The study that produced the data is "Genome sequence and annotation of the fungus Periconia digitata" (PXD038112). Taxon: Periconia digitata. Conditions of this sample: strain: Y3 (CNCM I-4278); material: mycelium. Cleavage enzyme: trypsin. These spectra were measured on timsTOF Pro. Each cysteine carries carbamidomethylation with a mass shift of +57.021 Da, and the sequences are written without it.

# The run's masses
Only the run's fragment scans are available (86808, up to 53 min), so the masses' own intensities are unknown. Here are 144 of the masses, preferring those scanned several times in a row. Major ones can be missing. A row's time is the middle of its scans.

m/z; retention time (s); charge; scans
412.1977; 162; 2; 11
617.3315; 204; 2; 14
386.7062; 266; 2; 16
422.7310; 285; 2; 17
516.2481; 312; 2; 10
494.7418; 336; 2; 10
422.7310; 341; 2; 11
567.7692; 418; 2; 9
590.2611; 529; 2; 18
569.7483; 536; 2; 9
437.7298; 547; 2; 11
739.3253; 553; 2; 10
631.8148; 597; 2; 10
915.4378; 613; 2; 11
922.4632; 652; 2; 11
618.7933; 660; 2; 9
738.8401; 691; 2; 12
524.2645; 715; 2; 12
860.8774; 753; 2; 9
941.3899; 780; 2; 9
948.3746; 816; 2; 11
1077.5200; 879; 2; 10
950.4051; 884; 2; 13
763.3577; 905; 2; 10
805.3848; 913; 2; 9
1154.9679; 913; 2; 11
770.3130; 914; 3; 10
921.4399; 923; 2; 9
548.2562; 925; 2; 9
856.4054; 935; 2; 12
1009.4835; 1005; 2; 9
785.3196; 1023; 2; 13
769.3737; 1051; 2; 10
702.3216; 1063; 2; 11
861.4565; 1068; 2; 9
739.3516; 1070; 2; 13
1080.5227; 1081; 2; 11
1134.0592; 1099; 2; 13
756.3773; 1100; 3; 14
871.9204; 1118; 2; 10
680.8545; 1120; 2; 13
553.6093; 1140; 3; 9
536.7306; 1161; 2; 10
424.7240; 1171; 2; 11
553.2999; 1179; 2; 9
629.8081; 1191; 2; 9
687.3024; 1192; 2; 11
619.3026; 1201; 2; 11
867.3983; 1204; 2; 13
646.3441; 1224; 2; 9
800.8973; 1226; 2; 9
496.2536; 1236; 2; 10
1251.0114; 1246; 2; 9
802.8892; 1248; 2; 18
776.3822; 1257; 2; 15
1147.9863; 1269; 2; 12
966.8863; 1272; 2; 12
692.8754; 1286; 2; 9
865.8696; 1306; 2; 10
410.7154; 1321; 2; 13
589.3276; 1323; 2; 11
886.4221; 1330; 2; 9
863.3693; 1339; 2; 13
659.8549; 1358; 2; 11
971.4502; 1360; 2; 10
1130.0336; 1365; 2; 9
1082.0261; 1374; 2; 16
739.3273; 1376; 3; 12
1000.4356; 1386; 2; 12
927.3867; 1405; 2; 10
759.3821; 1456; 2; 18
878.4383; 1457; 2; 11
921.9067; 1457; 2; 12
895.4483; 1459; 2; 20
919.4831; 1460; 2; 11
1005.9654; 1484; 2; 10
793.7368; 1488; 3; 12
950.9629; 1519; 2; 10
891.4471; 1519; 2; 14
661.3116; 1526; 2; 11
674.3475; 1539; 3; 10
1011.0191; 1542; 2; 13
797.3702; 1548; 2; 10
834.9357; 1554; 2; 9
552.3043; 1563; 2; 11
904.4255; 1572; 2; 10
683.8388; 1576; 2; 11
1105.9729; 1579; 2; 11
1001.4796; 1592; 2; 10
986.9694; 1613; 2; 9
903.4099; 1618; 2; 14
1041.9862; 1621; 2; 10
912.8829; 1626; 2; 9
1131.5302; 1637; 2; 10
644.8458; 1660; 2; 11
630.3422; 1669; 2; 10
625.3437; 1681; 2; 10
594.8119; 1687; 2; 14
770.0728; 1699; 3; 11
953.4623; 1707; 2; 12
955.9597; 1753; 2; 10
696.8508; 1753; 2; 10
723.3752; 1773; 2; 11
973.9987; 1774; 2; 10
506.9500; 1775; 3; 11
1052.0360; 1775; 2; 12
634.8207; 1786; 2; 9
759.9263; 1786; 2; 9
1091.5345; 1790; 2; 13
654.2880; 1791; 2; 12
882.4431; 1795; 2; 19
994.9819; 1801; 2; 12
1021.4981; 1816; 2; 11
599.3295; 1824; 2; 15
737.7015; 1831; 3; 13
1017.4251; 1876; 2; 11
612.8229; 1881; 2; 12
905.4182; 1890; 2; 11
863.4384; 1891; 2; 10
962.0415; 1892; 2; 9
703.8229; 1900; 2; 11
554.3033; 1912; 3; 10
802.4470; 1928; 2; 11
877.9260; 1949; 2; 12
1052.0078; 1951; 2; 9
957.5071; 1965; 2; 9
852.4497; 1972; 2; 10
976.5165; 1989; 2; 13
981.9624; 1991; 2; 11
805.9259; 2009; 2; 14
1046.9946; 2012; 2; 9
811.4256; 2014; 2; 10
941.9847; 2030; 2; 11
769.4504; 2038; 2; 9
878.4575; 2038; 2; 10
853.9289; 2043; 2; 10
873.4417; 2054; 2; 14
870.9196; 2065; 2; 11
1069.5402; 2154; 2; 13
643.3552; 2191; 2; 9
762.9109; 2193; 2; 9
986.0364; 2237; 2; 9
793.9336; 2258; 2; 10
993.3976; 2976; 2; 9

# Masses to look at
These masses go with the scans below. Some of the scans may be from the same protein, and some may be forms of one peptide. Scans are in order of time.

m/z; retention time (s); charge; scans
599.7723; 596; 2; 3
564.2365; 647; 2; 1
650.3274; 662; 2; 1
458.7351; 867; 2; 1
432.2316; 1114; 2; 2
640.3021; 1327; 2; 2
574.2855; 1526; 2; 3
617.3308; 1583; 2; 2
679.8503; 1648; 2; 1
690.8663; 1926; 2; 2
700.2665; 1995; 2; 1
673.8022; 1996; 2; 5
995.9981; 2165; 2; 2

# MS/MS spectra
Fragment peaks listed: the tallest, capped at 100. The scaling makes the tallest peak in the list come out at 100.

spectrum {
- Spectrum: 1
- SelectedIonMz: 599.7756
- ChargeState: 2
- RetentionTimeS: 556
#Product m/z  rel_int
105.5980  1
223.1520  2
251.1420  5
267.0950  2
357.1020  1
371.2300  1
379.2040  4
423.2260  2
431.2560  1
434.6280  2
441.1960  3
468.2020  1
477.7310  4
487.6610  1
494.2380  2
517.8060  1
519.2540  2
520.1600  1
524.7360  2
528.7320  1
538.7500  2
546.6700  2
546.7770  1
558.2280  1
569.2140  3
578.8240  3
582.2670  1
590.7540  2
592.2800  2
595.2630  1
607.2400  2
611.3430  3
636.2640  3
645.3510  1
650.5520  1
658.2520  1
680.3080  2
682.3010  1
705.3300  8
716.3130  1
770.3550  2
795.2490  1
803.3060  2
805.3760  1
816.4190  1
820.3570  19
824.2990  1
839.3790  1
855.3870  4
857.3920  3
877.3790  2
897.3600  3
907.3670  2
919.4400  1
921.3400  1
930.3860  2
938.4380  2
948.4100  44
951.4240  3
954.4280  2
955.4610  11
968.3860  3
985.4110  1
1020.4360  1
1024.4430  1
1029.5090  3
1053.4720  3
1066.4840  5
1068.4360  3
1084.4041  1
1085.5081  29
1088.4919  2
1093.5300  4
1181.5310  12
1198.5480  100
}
What it could be: {"LHQDWSQER": "95%"}
Annotated peaks:
223.1520: a2
379.2040: b3
494.2380: b4
519.2540: y4
680.3080: b5
705.3300: y5
820.3570: y6
877.3790: b7-18
948.4100: y7
1024.4430: b8
1068.4360: y8-17
1198.5480: parent

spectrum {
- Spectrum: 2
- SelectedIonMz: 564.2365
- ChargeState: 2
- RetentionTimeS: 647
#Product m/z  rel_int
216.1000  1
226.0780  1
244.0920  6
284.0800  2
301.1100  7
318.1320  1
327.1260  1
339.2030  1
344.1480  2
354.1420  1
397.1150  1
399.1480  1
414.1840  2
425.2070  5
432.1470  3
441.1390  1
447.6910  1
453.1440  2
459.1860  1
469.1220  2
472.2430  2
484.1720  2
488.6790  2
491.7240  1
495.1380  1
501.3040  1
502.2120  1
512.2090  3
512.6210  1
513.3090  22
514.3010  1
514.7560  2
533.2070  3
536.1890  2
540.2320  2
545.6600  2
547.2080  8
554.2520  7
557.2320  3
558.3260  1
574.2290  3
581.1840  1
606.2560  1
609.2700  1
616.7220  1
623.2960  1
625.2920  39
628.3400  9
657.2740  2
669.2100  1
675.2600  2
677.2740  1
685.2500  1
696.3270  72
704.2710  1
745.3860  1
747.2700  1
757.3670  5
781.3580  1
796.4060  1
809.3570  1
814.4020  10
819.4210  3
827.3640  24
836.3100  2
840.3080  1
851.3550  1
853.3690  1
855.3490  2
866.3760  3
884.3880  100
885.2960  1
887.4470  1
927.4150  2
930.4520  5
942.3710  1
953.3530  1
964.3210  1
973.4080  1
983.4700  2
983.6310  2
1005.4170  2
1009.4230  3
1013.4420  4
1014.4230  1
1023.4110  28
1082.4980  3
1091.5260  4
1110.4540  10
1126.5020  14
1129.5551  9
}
What it could be: {"NEGMAAEYSR": "99%"}
Annotated peaks:
216.1000: a2
226.0780: b2-18
244.0920: b2
284.0800: b3-17
301.1100: b3
414.1840: y7^2
425.2070: y3
432.1470: b4
554.2520: y4
574.2290: b6
625.2920: y5
685.2500: b7-18
696.3270: y6
809.3570: y7-18
827.3640: y7
866.3760: y8-18
884.3880: y8
953.3530: b9
1013.4420: y9

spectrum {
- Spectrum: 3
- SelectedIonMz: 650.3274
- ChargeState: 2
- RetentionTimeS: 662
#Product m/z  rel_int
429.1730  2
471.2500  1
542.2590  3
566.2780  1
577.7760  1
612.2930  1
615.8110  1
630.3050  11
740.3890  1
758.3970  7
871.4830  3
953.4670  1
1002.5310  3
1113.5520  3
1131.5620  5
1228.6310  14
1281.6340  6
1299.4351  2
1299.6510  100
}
What it could be: {"APEMIKPGEAEK": "99%"}
Annotated peaks:
429.1730: b4
542.2590: b5
612.2930: y6-18
630.3050: y6
740.3890: y7-18
758.3970: y7
871.4830: y8
953.4670: b9
1113.5520: y10-18
1131.5620: y10
1299.6510: parent

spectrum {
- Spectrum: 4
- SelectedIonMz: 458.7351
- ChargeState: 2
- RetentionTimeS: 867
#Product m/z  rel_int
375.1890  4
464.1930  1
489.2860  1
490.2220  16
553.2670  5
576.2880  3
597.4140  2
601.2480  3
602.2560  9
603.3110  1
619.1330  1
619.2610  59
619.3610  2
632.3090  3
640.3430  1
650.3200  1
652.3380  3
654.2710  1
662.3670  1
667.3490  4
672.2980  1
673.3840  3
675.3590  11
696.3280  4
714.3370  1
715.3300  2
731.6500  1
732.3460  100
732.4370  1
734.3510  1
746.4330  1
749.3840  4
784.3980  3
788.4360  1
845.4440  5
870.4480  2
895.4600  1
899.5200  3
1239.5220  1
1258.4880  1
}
What it could be: {"ALLEDEAR": "99%"}
Annotated peaks:
490.2220: y4
601.2480: y5-18
619.2610: y5
714.3370: y6-18
715.3300: y6-17
732.3460: y6
845.4440: y7

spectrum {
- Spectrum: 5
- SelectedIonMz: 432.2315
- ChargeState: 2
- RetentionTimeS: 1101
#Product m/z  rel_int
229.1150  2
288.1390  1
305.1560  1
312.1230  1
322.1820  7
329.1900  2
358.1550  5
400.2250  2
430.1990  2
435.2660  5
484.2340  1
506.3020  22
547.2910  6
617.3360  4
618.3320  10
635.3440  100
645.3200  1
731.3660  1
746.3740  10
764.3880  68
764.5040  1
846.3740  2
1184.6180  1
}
What it could be: {"VEEAIFR": "99%"}
Annotated peaks:
229.1150: b2
305.1560: y2-17
322.1820: y2
358.1550: b3
435.2660: y3
506.3020: y4
617.3360: y5-18
635.3440: y5
746.3740: y6-18
764.3880: y6

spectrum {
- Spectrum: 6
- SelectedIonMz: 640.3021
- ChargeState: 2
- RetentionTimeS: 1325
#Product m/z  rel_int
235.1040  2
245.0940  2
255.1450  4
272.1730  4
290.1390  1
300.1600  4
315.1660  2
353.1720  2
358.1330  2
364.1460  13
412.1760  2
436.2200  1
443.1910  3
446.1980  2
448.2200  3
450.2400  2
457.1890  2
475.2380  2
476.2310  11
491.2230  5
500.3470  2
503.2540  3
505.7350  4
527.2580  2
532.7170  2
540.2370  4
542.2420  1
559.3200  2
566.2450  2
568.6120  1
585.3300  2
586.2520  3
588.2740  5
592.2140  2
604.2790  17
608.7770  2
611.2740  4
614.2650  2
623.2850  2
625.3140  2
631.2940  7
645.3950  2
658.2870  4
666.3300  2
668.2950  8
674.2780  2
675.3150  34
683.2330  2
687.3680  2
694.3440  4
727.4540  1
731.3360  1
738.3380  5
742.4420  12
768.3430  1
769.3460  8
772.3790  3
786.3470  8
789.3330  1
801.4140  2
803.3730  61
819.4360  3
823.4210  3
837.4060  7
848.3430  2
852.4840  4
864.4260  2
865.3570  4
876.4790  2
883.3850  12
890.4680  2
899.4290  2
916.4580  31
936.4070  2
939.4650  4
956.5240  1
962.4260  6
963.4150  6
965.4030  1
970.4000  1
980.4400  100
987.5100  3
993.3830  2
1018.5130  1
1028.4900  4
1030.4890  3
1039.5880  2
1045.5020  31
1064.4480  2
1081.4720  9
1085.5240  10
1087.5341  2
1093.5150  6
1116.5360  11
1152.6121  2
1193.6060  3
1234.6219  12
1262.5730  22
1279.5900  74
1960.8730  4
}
What it could be: {"YAELQAENWR": "99%"}
Annotated peaks:
235.1040: b2
364.1460: b3
475.2380: y3
604.2790: y4
631.2940: parent-18^2
658.2870: y5-17
675.3150: y5
786.3470: y6-17
803.3730: y6
899.4290: y7-17
916.4580: y7
1045.5020: y8
1116.5360: y9
1279.5900: parent

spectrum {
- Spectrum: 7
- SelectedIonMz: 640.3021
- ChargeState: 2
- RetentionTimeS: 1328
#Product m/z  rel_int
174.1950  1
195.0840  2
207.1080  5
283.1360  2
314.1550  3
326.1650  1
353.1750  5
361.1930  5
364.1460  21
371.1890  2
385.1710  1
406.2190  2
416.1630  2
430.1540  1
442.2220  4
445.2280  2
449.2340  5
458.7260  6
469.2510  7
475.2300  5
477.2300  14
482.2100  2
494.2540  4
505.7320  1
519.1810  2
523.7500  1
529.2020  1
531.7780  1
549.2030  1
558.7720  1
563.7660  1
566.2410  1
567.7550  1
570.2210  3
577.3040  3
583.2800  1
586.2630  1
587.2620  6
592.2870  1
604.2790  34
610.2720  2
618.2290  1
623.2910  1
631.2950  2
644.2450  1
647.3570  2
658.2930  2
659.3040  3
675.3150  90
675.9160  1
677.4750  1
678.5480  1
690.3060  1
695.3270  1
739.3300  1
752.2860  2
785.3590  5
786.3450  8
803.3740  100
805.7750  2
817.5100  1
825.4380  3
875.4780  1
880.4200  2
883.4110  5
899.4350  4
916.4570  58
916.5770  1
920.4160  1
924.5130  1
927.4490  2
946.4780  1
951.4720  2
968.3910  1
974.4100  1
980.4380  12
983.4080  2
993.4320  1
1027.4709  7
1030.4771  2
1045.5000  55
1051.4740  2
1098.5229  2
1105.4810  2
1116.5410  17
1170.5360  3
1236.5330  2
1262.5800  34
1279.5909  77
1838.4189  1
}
The same precursor as scan 6 and at about the same time. Recurring here: scan 6's b3, y4, y5, y6, y7, y8 and y9.
What it could be: {"YAELQAENWR": "99%"}
Annotated peaks:
207.1080: a2
361.1930: y2
364.1460: b3
371.1890: int. ELQ
449.2340: a4
458.7260: y7^2
477.2300: b4
558.7720: y9^2
586.2630: y4-18
604.2790: y4
631.2950: parent-18^2
658.2930: y5-17
659.3040: b6-17
675.3150: y5
785.3590: y6-18
786.3450: y6-17
803.3740: y6
899.4350: y7-17
916.4570: y7
1045.5000: y8
1098.5229: y9-18
1105.4810: b9
1116.5410: y9
1279.5909: parent

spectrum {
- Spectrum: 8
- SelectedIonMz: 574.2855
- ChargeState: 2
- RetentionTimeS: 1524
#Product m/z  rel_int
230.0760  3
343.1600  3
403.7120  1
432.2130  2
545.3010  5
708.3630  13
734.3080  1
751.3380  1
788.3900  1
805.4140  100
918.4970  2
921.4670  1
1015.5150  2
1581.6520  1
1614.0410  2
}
What it could be: {"DNIPYLEQR": "99%"}
Annotated peaks:
230.0760: b2
343.1600: b3
432.2130: y3
545.3010: y4
708.3630: y5
788.3900: y6-17
805.4140: y6
918.4970: y7
1015.5150: y8-17

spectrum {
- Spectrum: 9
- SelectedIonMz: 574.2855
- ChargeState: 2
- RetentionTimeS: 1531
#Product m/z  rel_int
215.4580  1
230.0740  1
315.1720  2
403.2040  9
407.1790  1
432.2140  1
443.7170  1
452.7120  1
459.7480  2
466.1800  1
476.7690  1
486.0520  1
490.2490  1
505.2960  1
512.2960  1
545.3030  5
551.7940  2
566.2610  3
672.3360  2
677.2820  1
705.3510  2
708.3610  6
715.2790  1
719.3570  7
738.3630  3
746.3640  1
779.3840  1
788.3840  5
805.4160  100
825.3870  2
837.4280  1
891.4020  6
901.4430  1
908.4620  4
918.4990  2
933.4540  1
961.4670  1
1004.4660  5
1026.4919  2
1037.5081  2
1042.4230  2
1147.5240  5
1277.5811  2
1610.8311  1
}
Same precursor as scan 8 and at about the same time. Shared peaks include that scan's b2, y3, y4, y5, y6 and y7.
What it could be: {"DNIPYLEQR": "99%"}
Annotated peaks:
230.0740: b2
315.1720: a3
403.2040: y6^2
432.2140: y3
459.7480: y7^2
545.3030: y4
708.3610: y5
788.3840: y6-17
805.4160: y6
918.4990: y7

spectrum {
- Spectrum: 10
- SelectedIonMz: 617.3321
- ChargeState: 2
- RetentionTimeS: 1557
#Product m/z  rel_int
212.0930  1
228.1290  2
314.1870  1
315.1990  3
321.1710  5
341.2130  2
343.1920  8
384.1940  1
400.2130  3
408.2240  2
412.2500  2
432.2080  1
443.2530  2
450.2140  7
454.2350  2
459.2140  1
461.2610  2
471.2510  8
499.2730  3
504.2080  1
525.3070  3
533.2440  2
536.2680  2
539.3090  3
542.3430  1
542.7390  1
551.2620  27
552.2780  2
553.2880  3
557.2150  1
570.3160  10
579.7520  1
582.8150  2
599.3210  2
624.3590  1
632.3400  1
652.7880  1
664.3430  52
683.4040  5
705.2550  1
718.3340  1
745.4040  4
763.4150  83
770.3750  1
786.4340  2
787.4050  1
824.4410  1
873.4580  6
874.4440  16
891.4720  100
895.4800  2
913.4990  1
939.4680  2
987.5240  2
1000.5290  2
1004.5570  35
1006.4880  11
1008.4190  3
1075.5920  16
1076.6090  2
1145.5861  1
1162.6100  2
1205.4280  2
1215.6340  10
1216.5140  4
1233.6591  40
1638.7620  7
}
What it could be: {"ASALQVLTESSK": "99%"}
Annotated peaks:
315.1990: a4
321.1710: y3
341.2130: int. LQV
343.1920: b4
400.2130: int. SALQ
412.2500: int. ALQV
432.2080: y4-18
450.2140: y4
454.2350: b5-17
471.2510: b5
533.2440: y5-18
551.2620: y5
553.2880: b6-17
570.3160: b6
664.3430: y6
683.4040: b7
745.4040: y7-18
763.4150: y7
873.4580: y8-18
874.4440: y8-17
891.4720: y8
895.4800: b9-18
913.4990: b9
987.5240: y9-17
1000.5290: b10
1004.5570: y9
1075.5920: y10
1145.5861: y11-17
1162.6100: y11
1233.6591: parent

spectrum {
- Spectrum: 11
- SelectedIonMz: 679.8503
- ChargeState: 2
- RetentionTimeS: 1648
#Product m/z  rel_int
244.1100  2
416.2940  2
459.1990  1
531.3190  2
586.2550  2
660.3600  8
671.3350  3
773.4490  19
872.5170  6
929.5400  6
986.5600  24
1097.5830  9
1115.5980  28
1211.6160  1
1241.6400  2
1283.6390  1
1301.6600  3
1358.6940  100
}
What it could be: {"GWEGGVLEDLKR": "99%"}
Annotated peaks:
244.1100: b2
416.2940: y3
531.3190: y4
586.2550: b6
660.3600: y5
671.3350: parent-17^2
773.4490: y6
872.5170: y7
929.5400: y8
986.5600: y9
1097.5830: y10-18
1115.5980: y10
1301.6600: y11
1358.6940: parent

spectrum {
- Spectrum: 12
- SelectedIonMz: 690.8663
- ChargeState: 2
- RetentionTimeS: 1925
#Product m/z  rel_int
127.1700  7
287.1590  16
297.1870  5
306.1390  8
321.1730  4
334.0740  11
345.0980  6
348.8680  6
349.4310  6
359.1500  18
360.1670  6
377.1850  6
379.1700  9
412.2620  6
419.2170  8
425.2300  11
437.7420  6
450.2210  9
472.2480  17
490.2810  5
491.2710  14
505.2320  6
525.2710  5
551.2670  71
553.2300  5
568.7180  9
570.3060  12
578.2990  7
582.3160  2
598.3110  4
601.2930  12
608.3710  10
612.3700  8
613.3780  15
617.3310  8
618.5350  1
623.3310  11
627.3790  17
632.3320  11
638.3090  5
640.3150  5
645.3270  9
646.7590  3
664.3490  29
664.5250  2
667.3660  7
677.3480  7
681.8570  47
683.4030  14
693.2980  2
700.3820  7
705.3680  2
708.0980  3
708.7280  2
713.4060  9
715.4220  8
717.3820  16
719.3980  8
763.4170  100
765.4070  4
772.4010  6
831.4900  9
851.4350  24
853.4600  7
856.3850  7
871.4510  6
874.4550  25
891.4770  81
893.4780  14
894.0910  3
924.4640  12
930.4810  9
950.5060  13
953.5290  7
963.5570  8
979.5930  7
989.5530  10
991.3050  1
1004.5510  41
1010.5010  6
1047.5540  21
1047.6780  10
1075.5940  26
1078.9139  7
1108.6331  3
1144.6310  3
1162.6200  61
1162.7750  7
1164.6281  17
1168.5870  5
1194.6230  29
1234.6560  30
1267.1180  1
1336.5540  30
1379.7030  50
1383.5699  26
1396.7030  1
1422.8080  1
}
Compared with scan 10, this peptide measures about 147.07 Da heavier. Shared peaks include scan 10's y4, y5, y6, y7, y8, y9, y10 and y11. Shifted by that mass: scan 10's b6 to 717.3820 (b7 here).
What it could be: {"FASALQVLTESSK": "99%"}
Annotated peaks:
306.1390: b3
321.1730: y3
377.1850: b4
450.2210: y4
472.2480: b5-18
551.2670: y5
601.2930: b6-17
617.3310: y12^2
664.3490: y6
681.8570: parent-18^2
717.3820: b7
763.4170: y7
874.4550: y8-17
891.4770: y8
1004.5510: y9
1075.5940: y10
1144.6310: y11-18
1162.6200: y11
1234.6560: b12

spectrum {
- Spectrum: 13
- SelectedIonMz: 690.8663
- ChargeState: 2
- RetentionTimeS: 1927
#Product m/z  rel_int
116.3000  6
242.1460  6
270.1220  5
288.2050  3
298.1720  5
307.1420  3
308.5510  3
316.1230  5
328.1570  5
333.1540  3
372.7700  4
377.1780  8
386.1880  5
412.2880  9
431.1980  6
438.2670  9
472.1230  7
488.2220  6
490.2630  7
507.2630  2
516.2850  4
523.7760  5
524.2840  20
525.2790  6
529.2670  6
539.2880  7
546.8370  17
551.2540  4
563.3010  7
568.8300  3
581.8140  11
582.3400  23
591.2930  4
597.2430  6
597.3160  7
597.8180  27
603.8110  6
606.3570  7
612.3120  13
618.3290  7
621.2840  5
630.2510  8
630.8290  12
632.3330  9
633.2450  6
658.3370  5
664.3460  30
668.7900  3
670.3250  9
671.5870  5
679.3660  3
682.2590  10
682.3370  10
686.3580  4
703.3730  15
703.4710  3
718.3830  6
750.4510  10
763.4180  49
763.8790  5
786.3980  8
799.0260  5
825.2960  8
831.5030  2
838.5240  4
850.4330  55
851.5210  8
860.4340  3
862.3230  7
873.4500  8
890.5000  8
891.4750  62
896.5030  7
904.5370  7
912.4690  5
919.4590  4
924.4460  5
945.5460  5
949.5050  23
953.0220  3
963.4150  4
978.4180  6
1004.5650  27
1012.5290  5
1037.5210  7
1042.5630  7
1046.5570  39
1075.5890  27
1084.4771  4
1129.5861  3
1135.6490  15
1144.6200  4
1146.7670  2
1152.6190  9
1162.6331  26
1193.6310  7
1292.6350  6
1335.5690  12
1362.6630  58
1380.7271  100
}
The same precursor as scan 12 and at about the same time. The peaks in common include that scan's b4, y6, y7, y8, y9, y10 and y11.
What it could be: {"FASALQVLTESSK": "99%"}
Annotated peaks:
377.1780: b4
490.2630: b5
581.8140: y11^2
618.3290: b6
664.3460: y6
763.4180: y7
891.4750: y8
1004.5650: y9
1042.5630: b10-18
1075.5890: y10
1129.5861: b11-18
1144.6200: y11-18
1162.6331: y11
1380.7271: parent
Another precursor seems to contribute: ANFPVFATQDLR, 2+, precursor 689.85. Ions: b3 333.1540, y5 632.3330, y6 703.3730, y7 850.4330, y8 949.5050, y9 1046.5570, y10 1193.6310

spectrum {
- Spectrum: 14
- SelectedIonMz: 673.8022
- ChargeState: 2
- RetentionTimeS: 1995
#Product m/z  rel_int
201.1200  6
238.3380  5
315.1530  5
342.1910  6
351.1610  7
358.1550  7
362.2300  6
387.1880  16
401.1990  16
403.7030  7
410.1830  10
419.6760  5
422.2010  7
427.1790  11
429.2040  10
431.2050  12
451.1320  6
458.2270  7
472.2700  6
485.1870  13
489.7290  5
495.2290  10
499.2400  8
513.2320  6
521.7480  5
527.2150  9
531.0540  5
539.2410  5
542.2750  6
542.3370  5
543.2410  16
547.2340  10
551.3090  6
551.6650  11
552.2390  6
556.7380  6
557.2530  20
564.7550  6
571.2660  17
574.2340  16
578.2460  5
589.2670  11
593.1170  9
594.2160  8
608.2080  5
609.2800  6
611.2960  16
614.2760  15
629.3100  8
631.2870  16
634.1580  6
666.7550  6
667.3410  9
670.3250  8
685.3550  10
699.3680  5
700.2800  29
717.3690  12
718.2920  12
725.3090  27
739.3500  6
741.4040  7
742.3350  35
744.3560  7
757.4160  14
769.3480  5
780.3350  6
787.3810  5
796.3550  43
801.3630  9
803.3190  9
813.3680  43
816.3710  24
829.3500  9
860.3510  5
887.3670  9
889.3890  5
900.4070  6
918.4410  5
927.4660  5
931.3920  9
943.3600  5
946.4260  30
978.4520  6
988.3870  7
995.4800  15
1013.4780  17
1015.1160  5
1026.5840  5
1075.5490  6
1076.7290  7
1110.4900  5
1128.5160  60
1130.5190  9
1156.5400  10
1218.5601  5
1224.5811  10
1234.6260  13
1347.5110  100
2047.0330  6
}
What it could be: {"ALSEEVEGMPLGD": "90%"}
Annotated peaks:
401.1990: b4
589.2670: y6
611.2960: b6-18
629.3100: b6
700.2800: y7-18
718.2920: y7
946.4260: b9
1156.5400: b11

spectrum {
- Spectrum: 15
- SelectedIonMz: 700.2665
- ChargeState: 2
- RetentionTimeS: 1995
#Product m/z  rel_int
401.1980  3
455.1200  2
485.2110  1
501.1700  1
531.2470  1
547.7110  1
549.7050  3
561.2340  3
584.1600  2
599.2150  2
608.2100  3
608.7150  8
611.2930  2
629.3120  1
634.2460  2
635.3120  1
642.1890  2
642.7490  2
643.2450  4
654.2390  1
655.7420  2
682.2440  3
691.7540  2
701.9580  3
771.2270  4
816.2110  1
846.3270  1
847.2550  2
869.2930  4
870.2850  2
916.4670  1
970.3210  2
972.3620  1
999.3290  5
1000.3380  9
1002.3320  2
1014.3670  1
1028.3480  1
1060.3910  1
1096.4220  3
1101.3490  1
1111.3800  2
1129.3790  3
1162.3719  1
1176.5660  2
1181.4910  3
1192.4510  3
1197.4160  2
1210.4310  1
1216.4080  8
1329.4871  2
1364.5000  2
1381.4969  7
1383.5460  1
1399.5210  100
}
What it could be: {"ALSEEVEGMPLGD plus an iron(III) ion in place of three protons (+52.911 Da), site not determined": "40%"}
Annotated peaks:
401.1980: b4
629.3120: b6
691.7540: parent-17^2
870.2850: y8
999.3290: b9
1399.5210: parent

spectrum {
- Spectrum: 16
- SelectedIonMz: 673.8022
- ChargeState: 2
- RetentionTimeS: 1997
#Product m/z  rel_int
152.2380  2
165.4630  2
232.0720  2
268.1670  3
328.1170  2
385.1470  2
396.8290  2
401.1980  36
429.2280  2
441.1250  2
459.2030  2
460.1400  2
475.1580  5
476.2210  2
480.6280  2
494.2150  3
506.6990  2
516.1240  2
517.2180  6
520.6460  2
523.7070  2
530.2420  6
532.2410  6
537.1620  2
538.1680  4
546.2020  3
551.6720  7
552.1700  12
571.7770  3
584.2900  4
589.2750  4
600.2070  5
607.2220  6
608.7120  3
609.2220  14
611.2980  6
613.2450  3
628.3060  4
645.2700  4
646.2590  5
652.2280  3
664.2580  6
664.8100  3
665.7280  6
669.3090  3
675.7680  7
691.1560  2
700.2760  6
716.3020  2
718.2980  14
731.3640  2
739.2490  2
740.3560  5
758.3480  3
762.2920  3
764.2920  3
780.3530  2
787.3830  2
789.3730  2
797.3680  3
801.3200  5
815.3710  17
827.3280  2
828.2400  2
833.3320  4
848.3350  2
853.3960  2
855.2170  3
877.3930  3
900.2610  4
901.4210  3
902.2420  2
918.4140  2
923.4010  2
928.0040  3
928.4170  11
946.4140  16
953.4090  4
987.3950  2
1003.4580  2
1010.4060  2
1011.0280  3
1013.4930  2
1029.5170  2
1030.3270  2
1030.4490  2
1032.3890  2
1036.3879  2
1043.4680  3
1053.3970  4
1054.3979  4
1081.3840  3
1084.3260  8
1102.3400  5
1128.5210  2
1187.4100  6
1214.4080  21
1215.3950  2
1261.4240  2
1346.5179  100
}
The same precursor as scan 14 and at about the same time. The peaks in common include scan 14's b4, b9, y6 and y7.
What it could be: {"ALSEEVEGMPLGD": "99%"}
Annotated peaks:
401.1980: b4
459.2030: int. LSEE
530.2420: b5
532.2410: y5
589.2750: y6
611.2980: b6-18
664.8100: parent-18^2
718.2980: y7
740.3560: b7-18
758.3480: b7
787.3830: a8
797.3680: b8-18
815.3710: b8
918.4140: a9
928.4170: b9-18
946.4140: b9
1043.4680: b10

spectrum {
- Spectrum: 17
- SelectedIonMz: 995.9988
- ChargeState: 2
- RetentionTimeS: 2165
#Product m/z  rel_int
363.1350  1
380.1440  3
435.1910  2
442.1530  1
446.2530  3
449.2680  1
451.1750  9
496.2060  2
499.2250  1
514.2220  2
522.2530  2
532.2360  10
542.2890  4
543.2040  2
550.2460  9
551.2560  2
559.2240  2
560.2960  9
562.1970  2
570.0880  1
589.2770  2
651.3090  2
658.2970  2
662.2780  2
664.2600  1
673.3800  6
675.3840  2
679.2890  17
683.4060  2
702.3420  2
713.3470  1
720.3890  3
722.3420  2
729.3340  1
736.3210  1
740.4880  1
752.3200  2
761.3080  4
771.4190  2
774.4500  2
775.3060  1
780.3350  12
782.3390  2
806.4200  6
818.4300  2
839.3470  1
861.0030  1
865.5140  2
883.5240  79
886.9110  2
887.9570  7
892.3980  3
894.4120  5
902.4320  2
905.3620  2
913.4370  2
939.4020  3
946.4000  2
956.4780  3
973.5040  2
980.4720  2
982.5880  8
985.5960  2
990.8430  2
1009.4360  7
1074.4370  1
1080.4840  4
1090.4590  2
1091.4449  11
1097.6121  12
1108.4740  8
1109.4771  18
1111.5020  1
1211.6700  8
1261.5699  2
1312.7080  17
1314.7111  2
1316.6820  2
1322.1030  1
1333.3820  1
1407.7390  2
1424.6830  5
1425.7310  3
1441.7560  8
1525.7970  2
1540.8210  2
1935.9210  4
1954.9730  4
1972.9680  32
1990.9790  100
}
What it could be: {"DTYAVETNDVPLLNEGLK": "99%"}
Annotated peaks:
380.1440: b3
446.2530: y4
451.1750: b4
522.2530: a5
532.2360: b5-18
542.2890: y5-18
550.2460: b5
560.2960: y5
673.3800: y6
679.2890: b6
780.3350: b7
806.4200: y15^2
865.5140: y8-18
883.5240: y8
887.9570: y16^2
982.5880: y9
1080.4840: a10
1090.4590: b10-18
1091.4449: b10-17
1097.6121: y10
1108.4740: b10
1211.6700: y11
1312.7080: y12
1441.7560: y13
1540.8210: y14
1990.9790: parent

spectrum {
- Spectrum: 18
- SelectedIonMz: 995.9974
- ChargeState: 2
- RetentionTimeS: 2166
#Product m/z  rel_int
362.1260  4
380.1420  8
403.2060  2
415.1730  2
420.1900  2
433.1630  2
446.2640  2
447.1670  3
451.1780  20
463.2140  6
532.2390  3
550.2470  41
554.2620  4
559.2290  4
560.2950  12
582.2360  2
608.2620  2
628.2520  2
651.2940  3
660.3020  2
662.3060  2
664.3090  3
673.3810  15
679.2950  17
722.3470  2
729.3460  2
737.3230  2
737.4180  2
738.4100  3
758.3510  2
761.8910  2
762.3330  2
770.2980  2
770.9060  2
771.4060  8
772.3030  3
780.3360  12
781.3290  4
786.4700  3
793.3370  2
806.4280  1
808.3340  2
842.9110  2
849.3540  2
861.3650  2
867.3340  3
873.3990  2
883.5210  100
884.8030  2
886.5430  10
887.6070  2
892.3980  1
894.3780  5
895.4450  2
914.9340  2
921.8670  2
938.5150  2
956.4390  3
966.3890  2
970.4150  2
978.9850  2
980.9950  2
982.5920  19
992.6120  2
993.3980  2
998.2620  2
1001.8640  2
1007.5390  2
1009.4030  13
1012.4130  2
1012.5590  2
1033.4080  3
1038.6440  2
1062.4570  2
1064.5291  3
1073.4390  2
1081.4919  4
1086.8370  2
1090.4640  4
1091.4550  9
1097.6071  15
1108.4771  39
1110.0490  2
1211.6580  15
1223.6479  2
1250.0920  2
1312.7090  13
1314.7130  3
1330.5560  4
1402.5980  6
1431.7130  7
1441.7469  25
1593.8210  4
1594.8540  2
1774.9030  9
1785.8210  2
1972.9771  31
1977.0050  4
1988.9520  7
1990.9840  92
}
Same precursor as scan 17 and at about the same time. The peaks in common include that scan's y6, y8, y9, y10, y11, y12, y13 and y15^2.
What it could be: {"DTYAVETNDVPLLNEGLK": "99%"}
Annotated peaks:
362.1260: b3-18
380.1420: b3
433.1630: b4-18
446.2640: y4
451.1780: b4
463.2140: int. YAVE
532.2390: b5-18
550.2470: b5
560.2950: y5
651.2940: a6
673.3810: y6
679.2950: b6
761.8910: y14-18^2
762.3330: b7-18
770.9060: y14^2
780.3360: b7
786.4700: y7
806.4280: y15^2
883.5210: y8
894.3780: b8
982.5920: y9
1009.4030: b9
1090.4640: b10-18
1091.4550: b10-17
1097.6071: y10
1108.4771: b10
1211.6580: y11
1312.7090: y12
1431.7130: b13
1441.7469: y13
1593.8210: y15-18
1594.8540: y15-17
1774.9030: y16
1990.9840: parent

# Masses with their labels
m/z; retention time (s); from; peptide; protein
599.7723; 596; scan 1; LHQDWSQER; Sorting nexin MVP1 (A0A9W4XWQ1)
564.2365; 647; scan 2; NEGMAAEYSR; Sorting nexin MVP1 (A0A9W4XWQ1)
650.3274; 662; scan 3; APEMIKPGEAEK; Sorting nexin MVP1 (A0A9W4XWQ1)
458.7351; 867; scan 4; ALLEDEAR; Sorting nexin MVP1 (A0A9W4XWQ1)
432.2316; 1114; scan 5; VEEAIFR; Sorting nexin MVP1 (A0A9W4XWQ1)
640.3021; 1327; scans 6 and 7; YAELQAENWR; Sorting nexin MVP1 (A0A9W4XWQ1)
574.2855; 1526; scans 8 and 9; DNIPYLEQR; Sorting nexin MVP1 (A0A9W4XWQ1)
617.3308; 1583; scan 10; ASALQVLTESSK; Sorting nexin MVP1 (A0A9W4XWQ1)
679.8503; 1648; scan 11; GWEGGVLEDLKR; Sorting nexin MVP1 (A0A9W4XWQ1)
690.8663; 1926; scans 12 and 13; FASALQVLTESSK; Sorting nexin MVP1 (A0A9W4XWQ1)
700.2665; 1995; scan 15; ALSEEVEGMPLGD and an iron(III) ion in place of three protons (+52.911 Da), position not fixed by the fragments (only a guess); Sorting nexin MVP1 (A0A9W4XWQ1), if the peptide is right
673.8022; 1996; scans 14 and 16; ALSEEVEGMPLGD; Sorting nexin MVP1 (A0A9W4XWQ1)
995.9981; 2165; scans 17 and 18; DTYAVETNDVPLLNEGLK; Sorting nexin MVP1 (A0A9W4XWQ1)

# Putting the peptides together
- Scans 1, 2, 3, 4, 5, 6, 7, 8, 9, 10, 11, 12, 13, 14, 16, 17 and 18: 12 peptides of Sorting nexin MVP1 (PDIGIT_LOCUS14420, A0A9W4XWQ1). These scans cover residues 368-408, 419-438, 459-467, 482-500, 536-544 and 547-569 of its 569 residues. Scan 15 may belong here too.